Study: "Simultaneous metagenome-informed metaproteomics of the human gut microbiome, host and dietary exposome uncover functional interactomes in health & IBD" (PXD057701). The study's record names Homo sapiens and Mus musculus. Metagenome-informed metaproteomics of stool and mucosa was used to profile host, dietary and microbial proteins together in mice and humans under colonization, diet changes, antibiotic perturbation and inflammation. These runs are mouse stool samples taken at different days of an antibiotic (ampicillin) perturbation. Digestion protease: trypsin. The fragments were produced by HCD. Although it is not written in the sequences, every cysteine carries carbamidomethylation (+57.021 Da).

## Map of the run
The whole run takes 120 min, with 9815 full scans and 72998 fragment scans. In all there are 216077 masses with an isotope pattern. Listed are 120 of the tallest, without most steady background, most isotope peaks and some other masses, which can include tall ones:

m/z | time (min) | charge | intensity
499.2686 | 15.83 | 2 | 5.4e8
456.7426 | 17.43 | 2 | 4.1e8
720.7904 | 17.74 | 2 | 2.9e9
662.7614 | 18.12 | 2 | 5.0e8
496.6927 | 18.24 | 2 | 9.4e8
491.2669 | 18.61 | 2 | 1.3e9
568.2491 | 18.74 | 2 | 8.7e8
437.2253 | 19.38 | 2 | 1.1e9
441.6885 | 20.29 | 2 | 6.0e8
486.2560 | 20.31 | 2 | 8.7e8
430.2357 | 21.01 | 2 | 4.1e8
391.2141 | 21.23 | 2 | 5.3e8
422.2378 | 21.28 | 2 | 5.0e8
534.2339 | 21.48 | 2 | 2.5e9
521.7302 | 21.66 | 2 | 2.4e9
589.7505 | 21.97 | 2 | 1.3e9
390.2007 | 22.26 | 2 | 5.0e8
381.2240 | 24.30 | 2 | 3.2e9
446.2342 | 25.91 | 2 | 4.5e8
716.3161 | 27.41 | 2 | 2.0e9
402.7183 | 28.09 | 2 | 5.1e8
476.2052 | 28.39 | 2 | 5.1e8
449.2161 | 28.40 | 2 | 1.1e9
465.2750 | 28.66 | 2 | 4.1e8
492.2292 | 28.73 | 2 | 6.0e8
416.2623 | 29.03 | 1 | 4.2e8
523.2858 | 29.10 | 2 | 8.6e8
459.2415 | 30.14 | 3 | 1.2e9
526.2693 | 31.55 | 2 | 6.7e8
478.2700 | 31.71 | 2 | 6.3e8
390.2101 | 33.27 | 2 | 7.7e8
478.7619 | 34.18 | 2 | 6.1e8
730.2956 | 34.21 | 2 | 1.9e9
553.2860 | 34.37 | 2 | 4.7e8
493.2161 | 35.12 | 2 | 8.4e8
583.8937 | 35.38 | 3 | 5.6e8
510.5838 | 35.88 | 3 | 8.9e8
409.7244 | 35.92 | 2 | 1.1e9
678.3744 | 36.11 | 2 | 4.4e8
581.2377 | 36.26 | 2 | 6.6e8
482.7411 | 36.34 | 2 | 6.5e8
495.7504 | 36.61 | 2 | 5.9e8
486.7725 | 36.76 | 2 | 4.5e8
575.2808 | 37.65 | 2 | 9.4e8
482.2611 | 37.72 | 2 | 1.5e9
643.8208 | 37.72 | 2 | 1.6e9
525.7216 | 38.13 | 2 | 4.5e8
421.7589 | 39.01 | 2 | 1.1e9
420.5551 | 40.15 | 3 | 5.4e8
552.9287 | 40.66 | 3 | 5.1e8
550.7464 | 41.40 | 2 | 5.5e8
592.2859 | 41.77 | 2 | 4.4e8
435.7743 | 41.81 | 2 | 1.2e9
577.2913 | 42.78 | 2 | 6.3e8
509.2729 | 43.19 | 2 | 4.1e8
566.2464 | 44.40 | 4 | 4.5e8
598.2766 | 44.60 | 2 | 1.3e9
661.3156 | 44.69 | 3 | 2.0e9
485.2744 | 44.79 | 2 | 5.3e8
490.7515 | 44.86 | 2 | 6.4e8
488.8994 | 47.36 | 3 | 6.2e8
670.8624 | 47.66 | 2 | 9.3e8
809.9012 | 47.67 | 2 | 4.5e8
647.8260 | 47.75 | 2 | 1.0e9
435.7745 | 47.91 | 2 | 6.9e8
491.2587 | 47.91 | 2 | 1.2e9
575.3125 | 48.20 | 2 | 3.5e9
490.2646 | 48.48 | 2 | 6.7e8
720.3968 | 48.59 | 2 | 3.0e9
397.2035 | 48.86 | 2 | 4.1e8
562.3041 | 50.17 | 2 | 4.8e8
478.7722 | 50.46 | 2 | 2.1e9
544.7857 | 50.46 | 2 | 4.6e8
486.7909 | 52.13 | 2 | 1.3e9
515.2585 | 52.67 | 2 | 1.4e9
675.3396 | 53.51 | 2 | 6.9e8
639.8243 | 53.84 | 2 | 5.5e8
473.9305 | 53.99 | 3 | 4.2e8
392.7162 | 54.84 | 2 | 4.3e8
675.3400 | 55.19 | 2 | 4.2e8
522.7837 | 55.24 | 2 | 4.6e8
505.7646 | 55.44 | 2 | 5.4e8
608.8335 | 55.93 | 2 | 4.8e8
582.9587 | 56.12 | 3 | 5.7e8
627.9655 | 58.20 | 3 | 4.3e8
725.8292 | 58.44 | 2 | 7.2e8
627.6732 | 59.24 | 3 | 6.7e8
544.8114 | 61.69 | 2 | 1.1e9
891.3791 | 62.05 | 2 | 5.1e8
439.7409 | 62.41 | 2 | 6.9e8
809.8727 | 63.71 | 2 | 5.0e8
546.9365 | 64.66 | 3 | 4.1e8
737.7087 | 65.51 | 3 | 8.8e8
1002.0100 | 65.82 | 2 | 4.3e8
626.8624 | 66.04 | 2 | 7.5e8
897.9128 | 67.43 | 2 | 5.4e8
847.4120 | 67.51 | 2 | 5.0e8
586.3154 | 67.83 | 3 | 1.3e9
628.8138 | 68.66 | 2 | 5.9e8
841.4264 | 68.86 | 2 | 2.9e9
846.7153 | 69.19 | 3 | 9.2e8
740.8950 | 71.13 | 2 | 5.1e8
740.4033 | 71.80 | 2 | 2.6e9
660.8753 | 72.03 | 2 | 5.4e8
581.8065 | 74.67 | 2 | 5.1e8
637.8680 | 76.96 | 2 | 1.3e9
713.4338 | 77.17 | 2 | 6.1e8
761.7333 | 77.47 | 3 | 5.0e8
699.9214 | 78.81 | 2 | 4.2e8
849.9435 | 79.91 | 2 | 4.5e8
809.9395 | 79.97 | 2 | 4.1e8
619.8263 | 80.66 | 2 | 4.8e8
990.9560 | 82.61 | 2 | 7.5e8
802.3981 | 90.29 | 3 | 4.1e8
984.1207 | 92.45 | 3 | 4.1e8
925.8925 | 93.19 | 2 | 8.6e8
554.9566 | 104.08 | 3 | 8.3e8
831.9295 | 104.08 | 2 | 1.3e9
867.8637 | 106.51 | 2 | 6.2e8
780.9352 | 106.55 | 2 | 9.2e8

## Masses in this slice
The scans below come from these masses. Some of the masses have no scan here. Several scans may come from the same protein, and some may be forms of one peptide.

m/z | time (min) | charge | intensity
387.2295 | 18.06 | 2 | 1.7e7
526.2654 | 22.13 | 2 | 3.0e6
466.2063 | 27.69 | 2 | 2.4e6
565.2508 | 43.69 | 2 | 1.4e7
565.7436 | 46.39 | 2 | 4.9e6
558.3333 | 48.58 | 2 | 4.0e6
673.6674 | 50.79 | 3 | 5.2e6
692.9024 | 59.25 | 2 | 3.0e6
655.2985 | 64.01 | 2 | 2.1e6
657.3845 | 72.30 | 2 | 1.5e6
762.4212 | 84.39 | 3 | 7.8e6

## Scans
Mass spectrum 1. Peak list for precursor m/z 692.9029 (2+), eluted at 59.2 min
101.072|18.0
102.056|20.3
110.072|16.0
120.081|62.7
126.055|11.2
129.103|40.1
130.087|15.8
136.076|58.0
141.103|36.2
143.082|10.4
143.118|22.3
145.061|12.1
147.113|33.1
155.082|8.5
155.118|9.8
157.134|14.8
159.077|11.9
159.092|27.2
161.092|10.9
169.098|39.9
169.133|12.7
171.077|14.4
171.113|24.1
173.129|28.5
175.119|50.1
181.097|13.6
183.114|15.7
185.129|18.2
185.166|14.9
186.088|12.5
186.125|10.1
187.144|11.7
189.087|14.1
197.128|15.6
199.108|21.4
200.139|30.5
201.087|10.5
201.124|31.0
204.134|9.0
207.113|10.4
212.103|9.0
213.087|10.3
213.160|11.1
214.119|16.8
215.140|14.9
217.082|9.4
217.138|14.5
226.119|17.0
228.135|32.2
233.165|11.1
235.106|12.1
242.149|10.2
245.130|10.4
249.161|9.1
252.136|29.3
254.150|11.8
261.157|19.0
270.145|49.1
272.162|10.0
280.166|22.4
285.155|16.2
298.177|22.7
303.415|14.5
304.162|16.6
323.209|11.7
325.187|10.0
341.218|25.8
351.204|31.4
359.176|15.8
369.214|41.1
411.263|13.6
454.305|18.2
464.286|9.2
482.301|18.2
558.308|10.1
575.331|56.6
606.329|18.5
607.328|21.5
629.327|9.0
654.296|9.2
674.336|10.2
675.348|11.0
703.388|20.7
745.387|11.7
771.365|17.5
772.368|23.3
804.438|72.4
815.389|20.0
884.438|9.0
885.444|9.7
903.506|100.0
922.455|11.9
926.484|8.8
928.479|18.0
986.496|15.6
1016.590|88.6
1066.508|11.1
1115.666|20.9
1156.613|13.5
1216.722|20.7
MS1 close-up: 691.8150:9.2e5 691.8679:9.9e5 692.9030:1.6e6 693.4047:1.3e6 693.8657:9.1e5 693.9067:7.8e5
Match: APTVIVTQPGFVR (confidence 0.99)
Protein: Placenta-specific gene 8 protein (Plac8, Q9JI48, Mus musculus)
Labelled peaks: y8 at 903.506; y9 at 1016.590; y7 at 804.438; Imm-F at 120.081; y5 at 575.331; y1 at 175.119; b3 at 270.145; b4 at 369.214; b2 at 169.098; a2 at 141.103; b4-H2O at 351.204; b3-H2O at 252.136; a4 at 341.218; int. PTV at 298.177; int. PTV-H2O at 280.166; y10 at 1115.666; y6 at 703.388; b5 at 482.301; a5 at 454.305; Imm-Q at 101.072; int. PTVI at 411.263; a3 at 242.149; y5-NH3 at 558.308; b5-H2O at 464.286

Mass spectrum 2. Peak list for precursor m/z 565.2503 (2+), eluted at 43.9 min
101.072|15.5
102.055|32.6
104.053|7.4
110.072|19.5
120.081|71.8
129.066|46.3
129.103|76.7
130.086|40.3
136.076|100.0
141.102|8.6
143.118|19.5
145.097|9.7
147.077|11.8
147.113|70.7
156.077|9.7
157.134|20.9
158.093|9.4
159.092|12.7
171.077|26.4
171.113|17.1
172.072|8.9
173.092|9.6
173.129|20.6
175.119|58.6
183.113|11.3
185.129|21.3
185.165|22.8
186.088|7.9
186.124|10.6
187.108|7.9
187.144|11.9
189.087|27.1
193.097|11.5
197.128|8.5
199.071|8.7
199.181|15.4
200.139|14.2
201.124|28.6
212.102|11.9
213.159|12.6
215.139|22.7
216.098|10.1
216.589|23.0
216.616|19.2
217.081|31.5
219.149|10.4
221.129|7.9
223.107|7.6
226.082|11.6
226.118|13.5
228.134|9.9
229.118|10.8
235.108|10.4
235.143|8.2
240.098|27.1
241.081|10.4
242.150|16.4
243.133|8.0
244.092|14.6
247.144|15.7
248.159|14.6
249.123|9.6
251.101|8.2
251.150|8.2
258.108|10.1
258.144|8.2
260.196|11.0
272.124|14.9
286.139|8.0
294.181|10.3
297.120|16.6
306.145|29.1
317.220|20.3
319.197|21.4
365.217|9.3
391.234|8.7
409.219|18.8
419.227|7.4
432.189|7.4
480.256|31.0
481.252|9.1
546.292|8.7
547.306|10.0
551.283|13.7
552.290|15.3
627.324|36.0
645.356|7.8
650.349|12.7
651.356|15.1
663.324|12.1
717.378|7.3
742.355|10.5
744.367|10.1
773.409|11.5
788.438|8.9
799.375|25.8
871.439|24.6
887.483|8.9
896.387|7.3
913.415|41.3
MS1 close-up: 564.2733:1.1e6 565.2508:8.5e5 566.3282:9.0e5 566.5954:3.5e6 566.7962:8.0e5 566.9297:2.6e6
Match: TDNGDFASFR (confidence 0.99)
Protein: Histidine-rich glycoprotein (Hrg, Q9ESB3, Mus musculus)
Labelled peaks: Imm-F at 120.081; y1 at 175.119; y8 at 913.415; y5 at 627.324; b2 at 217.081; y4 at 480.256; int. FAS at 306.145; a2 at 189.087; y7 at 799.375; y3 at 409.219; y6 at 742.355; y1-NH3 at 158.093; b2-H2O at 199.071; y8-NH3 at 896.387

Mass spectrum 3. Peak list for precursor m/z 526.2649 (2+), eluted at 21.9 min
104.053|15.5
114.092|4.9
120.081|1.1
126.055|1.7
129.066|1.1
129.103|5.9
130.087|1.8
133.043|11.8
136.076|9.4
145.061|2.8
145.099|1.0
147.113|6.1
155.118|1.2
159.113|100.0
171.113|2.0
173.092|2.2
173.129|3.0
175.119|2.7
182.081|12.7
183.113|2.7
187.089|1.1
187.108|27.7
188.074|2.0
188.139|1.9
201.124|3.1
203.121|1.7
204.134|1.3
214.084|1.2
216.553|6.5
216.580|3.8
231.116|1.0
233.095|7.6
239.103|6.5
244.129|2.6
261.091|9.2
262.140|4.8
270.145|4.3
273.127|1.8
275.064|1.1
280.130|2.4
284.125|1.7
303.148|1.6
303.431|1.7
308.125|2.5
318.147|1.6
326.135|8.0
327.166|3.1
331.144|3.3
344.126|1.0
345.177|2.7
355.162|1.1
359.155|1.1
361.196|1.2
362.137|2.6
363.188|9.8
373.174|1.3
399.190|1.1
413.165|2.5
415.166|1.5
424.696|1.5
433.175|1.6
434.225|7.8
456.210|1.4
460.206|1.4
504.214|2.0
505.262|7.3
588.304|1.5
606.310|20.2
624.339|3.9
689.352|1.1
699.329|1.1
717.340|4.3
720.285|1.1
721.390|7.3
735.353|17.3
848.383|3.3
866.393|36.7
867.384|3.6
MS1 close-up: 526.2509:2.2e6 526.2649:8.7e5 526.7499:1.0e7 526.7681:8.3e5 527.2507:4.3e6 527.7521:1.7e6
Match: LGCPPPPEGK (confidence 0.90)
Protein: Histidine-rich glycoprotein (Hrg, Q9ESB3, Mus musculus)
Labelled peaks: y2-NH3 at 187.108; Imm-C(cam) at 133.043; y7 at 721.390; y1 at 147.113; y1-H2O at 129.103; y6 at 624.339; b3 at 331.144; b2 at 171.113; y1-NH3 at 130.087; a3 at 303.148; y2 at 204.134; y7^2 at 361.196

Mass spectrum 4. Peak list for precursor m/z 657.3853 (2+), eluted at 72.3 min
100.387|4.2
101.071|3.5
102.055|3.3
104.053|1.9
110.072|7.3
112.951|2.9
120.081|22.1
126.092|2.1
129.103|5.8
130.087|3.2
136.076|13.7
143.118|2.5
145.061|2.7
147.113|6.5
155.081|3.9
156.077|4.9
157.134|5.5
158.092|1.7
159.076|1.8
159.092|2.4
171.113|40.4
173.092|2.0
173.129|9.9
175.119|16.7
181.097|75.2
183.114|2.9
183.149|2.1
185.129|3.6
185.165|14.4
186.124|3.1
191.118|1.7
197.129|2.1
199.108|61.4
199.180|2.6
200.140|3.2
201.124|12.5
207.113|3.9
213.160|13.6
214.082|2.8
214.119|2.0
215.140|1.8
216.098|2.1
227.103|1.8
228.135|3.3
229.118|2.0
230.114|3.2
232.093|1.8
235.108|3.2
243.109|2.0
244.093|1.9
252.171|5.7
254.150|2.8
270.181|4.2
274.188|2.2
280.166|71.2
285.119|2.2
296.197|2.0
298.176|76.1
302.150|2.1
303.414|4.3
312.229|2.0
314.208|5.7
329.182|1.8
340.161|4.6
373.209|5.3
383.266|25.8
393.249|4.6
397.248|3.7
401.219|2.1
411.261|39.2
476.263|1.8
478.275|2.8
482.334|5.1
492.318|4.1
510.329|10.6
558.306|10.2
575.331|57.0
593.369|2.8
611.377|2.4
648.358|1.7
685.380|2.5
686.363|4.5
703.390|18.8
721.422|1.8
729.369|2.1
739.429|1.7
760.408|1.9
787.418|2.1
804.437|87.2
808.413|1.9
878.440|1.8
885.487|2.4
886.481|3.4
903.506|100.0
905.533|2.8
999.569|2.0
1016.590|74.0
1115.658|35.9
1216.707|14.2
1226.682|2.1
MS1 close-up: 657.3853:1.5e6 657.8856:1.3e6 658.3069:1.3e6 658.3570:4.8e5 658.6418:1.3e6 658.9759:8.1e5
Relative to scan 1, this peptide measures about 71.04 Da lighter. Recurring here: that scan's y1, y5, y6, y7, y8, y9 and y10. Shifted by that mass: that scan's b3 to 199.108 (b2 here), b4 to 298.176 (b3 here), b5 to 411.261 (b4 here).
Match: PTVIVTQPGFVR (confidence 0.99)
Protein: Placenta-specific gene 8 protein (Plac8, Q9JI48, Mus musculus)
Labelled peaks: y8 at 903.506; y7 at 804.437; b3 at 298.176; b2-H2O at 181.097; y9 at 1016.590; b3-H2O at 280.166; b2 at 199.108; y5 at 575.331; a2 at 171.113; b4 at 411.261; y10 at 1115.658; a4 at 383.266; Imm-F at 120.081; y6 at 703.390; y1 at 175.119; int. VI-CO at 185.165; y11 at 1216.707; int. VI at 213.160; int. TV at 201.124; b5 at 510.329; y5-NH3 at 558.306; int. TV-CO at 173.129; int. TVI at 314.208; a5 at 482.334; b4-H2O at 393.249; y6-NH3 at 686.363; a3 at 270.181; b5-H2O at 492.318; int. PG at 155.081; Imm-Q at 101.071; y8-NH3 at 886.481; int. TQ at 230.114; int. TV-H2O at 183.114; y4 at 478.275; b6-H2O at 593.369; y8-H2O at 885.487; b6 at 611.377; y2 at 274.188; int. PGF at 302.150; y7-NH3 at 787.418; int. PGFV at 401.219; int. TVI-H2O at 296.197; int. VIV at 312.229; y9-NH3 at 999.569; int. VTQ at 329.182; b7-H2O at 721.422; b7 at 739.429; y1-NH3 at 158.092

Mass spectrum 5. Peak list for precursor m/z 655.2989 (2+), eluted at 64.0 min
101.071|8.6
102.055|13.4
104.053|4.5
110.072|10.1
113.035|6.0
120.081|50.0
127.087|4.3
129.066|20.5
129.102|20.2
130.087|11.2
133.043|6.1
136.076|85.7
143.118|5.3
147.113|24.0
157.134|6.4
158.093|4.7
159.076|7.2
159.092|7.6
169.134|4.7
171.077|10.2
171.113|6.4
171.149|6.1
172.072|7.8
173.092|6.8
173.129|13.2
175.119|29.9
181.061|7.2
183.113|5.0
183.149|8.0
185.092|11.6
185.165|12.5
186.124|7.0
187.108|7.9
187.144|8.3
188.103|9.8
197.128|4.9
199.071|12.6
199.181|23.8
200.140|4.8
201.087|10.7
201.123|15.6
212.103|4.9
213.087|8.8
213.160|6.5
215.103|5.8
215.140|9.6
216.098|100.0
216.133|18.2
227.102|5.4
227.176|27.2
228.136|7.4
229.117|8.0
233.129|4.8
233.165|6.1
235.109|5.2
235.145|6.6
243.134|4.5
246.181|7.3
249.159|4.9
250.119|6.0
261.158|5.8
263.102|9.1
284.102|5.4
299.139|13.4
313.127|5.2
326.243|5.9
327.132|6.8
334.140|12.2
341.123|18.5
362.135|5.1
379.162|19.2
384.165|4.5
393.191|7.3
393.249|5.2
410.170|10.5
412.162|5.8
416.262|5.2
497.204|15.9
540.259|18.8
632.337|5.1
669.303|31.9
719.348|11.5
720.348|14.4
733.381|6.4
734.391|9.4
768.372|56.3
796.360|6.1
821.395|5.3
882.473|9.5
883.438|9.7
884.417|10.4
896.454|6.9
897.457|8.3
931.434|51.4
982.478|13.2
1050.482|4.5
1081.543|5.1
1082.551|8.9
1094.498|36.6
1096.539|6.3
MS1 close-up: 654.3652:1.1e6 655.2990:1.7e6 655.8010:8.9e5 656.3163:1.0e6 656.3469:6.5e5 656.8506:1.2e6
Match: TNYYVEFSMR (confidence 0.99)
Protein: Histidine-rich glycoprotein (Hrg, Q9ESB3, Mus musculus)
Labelled peaks: b2 at 216.098; Imm-Y at 136.076; y6 at 768.372; y7 at 931.434; Imm-F at 120.081; y8 at 1094.498; y5 at 669.303; y1 at 175.119; b3 at 379.162; y4 at 540.259; int. VE-CO at 201.123; int. YY-CO at 299.139; Imm-E at 102.055; b2-NH3 at 199.071; a2 at 188.103; int. VE at 229.117; y3 at 393.191; int. YY at 327.132; int. FS at 235.109; b3-NH3 at 362.135; y1-NH3 at 158.093; Imm-M at 104.053

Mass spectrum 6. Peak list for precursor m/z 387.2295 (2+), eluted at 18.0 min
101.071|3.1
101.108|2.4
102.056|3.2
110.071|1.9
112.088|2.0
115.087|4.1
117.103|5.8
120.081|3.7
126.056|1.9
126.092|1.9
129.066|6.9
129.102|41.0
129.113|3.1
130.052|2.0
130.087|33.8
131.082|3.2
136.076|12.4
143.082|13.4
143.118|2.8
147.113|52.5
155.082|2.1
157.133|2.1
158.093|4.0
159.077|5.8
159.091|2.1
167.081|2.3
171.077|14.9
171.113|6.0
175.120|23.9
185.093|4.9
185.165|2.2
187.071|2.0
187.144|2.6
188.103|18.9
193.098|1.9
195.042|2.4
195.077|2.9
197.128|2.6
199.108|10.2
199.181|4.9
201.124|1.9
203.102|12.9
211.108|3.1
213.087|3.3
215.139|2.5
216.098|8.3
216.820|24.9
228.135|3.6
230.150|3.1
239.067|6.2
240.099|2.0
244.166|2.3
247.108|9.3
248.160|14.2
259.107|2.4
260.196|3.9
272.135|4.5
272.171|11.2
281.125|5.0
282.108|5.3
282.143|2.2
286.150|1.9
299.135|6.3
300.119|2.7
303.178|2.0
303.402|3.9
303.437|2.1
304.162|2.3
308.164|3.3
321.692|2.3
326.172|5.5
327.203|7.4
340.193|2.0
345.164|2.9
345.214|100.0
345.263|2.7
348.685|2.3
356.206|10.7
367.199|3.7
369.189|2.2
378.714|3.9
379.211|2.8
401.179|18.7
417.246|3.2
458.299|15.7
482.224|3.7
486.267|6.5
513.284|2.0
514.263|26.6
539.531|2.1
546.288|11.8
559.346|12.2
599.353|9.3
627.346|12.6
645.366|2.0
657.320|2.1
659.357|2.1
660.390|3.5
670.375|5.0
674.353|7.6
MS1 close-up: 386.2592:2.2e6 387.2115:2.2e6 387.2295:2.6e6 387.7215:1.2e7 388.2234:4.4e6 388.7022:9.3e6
Match: not identified

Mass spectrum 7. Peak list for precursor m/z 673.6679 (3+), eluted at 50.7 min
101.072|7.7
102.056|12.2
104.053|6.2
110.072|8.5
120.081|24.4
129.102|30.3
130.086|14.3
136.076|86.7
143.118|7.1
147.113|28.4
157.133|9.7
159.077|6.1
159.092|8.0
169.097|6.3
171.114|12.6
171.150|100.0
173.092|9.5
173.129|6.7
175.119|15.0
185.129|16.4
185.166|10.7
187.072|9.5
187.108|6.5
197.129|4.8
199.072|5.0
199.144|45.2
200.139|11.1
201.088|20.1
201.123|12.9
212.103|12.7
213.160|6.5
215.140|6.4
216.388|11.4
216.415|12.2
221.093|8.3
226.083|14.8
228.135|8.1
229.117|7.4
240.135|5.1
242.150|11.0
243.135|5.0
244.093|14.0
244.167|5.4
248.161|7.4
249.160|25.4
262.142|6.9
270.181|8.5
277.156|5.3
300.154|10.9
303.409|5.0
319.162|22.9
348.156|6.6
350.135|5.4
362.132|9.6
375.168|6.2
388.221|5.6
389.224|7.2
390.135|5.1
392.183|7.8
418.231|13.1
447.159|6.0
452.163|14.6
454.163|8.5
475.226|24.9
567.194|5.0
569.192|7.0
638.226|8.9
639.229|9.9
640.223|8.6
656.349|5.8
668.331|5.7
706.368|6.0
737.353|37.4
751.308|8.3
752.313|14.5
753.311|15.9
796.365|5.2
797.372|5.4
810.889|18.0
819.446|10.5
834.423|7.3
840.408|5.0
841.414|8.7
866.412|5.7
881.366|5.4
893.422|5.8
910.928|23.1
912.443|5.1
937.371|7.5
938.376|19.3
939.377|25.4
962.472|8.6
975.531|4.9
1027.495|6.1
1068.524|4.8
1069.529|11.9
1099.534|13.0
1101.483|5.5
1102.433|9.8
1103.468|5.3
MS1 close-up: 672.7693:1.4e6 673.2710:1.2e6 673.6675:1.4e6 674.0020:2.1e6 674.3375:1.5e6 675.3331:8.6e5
Match: VVAEFPNYHQTSEVVGDK (confidence 0.99)
Protein: Gastrotropin (Fabp6, P51162, Mus musculus)
Labelled peaks: a2 at 171.150; Imm-Y at 136.076; b2 at 199.144; y13^2 at 737.353; y1-H2O at 129.102; y1 at 147.113; Imm-F at 120.081; y16^2 at 910.928; y3 at 319.162; y14^2 at 810.889; y1-NH3 at 130.086; y4 at 418.231; y10 at 1099.534; Imm-E at 102.056; int. VAE at 300.154; y9 at 962.472; b3 at 270.181; Imm-H at 110.072; Imm-Q at 101.072; y8 at 834.423; y2 at 262.142; int. AEF at 348.156; int. PNY at 375.168; y15-H2O^2 at 866.412

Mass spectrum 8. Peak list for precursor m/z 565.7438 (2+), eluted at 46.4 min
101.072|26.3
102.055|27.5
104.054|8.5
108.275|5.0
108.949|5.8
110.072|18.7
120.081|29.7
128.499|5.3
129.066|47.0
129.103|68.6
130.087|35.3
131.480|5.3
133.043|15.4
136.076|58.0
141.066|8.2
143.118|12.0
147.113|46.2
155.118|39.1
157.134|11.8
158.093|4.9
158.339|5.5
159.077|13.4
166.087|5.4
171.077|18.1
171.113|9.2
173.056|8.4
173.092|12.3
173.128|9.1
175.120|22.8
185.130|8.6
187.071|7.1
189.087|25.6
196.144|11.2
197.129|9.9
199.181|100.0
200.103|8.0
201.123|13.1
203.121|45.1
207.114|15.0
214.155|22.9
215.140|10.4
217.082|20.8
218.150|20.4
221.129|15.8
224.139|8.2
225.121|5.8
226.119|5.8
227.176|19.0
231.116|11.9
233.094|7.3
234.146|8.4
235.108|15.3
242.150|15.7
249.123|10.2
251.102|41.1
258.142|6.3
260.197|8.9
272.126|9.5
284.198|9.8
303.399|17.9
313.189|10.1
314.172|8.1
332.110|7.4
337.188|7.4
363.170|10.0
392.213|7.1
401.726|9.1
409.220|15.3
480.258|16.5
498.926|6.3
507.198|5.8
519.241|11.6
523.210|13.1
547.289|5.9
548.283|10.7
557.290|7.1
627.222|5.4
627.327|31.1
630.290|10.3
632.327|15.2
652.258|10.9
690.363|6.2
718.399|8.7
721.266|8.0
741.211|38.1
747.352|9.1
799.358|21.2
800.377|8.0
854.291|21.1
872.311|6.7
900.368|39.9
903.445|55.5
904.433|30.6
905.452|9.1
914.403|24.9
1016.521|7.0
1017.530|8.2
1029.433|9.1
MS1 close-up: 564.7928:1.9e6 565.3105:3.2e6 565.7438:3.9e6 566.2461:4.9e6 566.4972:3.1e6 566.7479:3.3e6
Relative to scan 2, the neutral mass is about 0.99 Da heavier. Shared peaks include that scan's b2, y1, y3, y4 and y5. Moved by the same mass: that scan's y8 to 914.403.
Match: TDN(deam)GDFASFR (confidence 0.90)
Protein: Histidine-rich glycoprotein (Hrg, Q9ESB3, Mus musculus)
Labelled peaks: y5 at 627.327; Imm-F at 120.081; a2 at 189.087; y8 at 914.403; y1 at 175.120; b2 at 217.082; y4 at 480.258; y3 at 409.220; y6-NH3^2 at 363.170; y9 at 1029.433; y5^2 at 314.172; b3 at 332.110; y1-NH3 at 158.093

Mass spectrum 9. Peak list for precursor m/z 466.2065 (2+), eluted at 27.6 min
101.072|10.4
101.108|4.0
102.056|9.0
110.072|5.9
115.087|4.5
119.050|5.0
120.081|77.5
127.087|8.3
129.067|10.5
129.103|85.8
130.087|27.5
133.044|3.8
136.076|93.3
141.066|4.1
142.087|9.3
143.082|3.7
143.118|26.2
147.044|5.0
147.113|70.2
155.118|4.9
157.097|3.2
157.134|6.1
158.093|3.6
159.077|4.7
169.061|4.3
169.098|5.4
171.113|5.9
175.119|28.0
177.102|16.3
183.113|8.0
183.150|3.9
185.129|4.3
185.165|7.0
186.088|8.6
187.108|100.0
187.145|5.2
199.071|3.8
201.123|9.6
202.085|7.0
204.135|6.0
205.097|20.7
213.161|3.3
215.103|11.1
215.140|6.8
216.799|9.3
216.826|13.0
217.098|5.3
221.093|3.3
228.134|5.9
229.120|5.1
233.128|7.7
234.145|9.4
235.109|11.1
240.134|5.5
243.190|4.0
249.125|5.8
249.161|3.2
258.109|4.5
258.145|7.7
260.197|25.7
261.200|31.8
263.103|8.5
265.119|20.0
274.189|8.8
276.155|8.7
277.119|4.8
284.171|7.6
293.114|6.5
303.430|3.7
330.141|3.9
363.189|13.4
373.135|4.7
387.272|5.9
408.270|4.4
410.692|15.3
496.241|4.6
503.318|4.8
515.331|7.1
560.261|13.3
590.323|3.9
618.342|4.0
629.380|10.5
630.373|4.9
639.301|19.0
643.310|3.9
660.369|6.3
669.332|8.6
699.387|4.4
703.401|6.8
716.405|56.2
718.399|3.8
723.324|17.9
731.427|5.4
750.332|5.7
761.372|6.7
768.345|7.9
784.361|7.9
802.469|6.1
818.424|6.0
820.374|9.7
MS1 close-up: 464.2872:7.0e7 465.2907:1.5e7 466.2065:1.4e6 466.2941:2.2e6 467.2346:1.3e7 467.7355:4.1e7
Match: YEFESEK (confidence 0.95)
Protein: Gastrotropin (Fabp6, P51162, Mus musculus)
Labelled peaks: Imm-Y at 136.076; y1-H2O at 129.103; Imm-F at 120.081; y1 at 147.113; y1-NH3 at 130.087; a2 at 265.119; y5 at 639.301; y3 at 363.189; Imm-E at 102.056; y2 at 276.155; y6 at 768.345; y2-H2O at 258.145; b2 at 293.114; y6-H2O at 750.332; Imm-K at 101.108

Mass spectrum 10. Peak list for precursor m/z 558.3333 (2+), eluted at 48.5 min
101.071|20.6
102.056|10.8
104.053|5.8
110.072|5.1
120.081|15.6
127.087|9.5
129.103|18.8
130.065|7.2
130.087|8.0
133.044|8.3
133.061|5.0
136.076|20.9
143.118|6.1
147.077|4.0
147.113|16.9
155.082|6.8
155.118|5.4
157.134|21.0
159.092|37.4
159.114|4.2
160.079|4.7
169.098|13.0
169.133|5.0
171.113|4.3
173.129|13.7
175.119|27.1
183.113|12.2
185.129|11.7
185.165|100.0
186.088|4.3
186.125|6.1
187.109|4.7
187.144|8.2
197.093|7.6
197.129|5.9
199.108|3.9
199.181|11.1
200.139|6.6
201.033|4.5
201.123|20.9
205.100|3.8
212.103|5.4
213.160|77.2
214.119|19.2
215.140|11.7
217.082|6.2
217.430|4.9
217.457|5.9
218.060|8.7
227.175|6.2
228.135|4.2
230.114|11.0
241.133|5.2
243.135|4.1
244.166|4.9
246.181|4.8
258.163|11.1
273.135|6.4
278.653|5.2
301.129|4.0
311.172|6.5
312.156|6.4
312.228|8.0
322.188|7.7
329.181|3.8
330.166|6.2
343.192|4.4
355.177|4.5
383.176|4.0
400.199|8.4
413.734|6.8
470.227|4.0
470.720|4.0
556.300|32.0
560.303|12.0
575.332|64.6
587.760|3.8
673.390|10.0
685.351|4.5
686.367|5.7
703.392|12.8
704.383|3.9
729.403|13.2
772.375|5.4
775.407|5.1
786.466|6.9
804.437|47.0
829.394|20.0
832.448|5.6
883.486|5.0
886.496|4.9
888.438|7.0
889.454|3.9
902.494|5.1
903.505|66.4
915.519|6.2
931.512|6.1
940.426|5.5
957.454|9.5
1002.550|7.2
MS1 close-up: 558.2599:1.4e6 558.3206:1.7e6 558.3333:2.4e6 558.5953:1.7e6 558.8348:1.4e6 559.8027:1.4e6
Compared with scan 4, this peptide measures about 198.10 Da lighter. The peaks in common include that scan's y1, y5, y6, y7 and y8. Shifted by that mass: scan 4's b4 to 213.160 (b2 here), b5 to 312.228 (b3 here).
Match: VIVTQPGFVR (confidence 0.99)
Protein: Placenta-specific gene 8 protein (Plac8, Q9JI48, Mus musculus)
Labelled peaks: a2 at 185.165; b2 at 213.160; y8 at 903.505; y5 at 575.332; y7 at 804.437; y1 at 175.119; Imm-Q at 101.071; Imm-F at 120.081; y6 at 703.392; b3 at 312.228; int. VTQ-H2O at 311.172; y6-NH3 at 686.367; int. VTQ at 329.181

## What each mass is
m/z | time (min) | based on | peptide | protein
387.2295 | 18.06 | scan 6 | not assigned | -
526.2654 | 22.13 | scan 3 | LGCPPPPEGK | Hrg
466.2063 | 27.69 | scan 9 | YEFESEK | Fabp6
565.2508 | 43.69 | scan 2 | TDNGDFASFR | Hrg
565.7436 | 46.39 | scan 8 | TDN(deam)GDFASFR | Hrg
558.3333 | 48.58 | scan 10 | VIVTQPGFVR | Plac8
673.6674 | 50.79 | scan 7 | VVAEFPNYHQTSEVVGDK | Fabp6
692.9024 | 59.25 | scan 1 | APTVIVTQPGFVR | Plac8
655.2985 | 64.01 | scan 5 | TNYYVEFSMR | Hrg
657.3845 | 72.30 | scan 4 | PTVIVTQPGFVR | Plac8
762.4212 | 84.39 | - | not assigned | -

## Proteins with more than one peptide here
- Scans 1, 4 and 10: 3 peptides of Placenta-specific gene 8 protein (Plac8, Q9JI48, Mus musculus). These scans cover residues 4-16 of its 112 residues.
- Scans 2, 3, 5 and 8: 3 peptides of Histidine-rich glycoprotein (Hrg, Q9ESB3, Mus musculus). These scans cover residues 165-174, 190-199 and 286-295 of its 525 residues.
- Scans 7 and 9: 2 peptides of Gastrotropin (Fabp6, P51162, Mus musculus). These scans cover residues 7-13 and 91-108 of its 128 residues.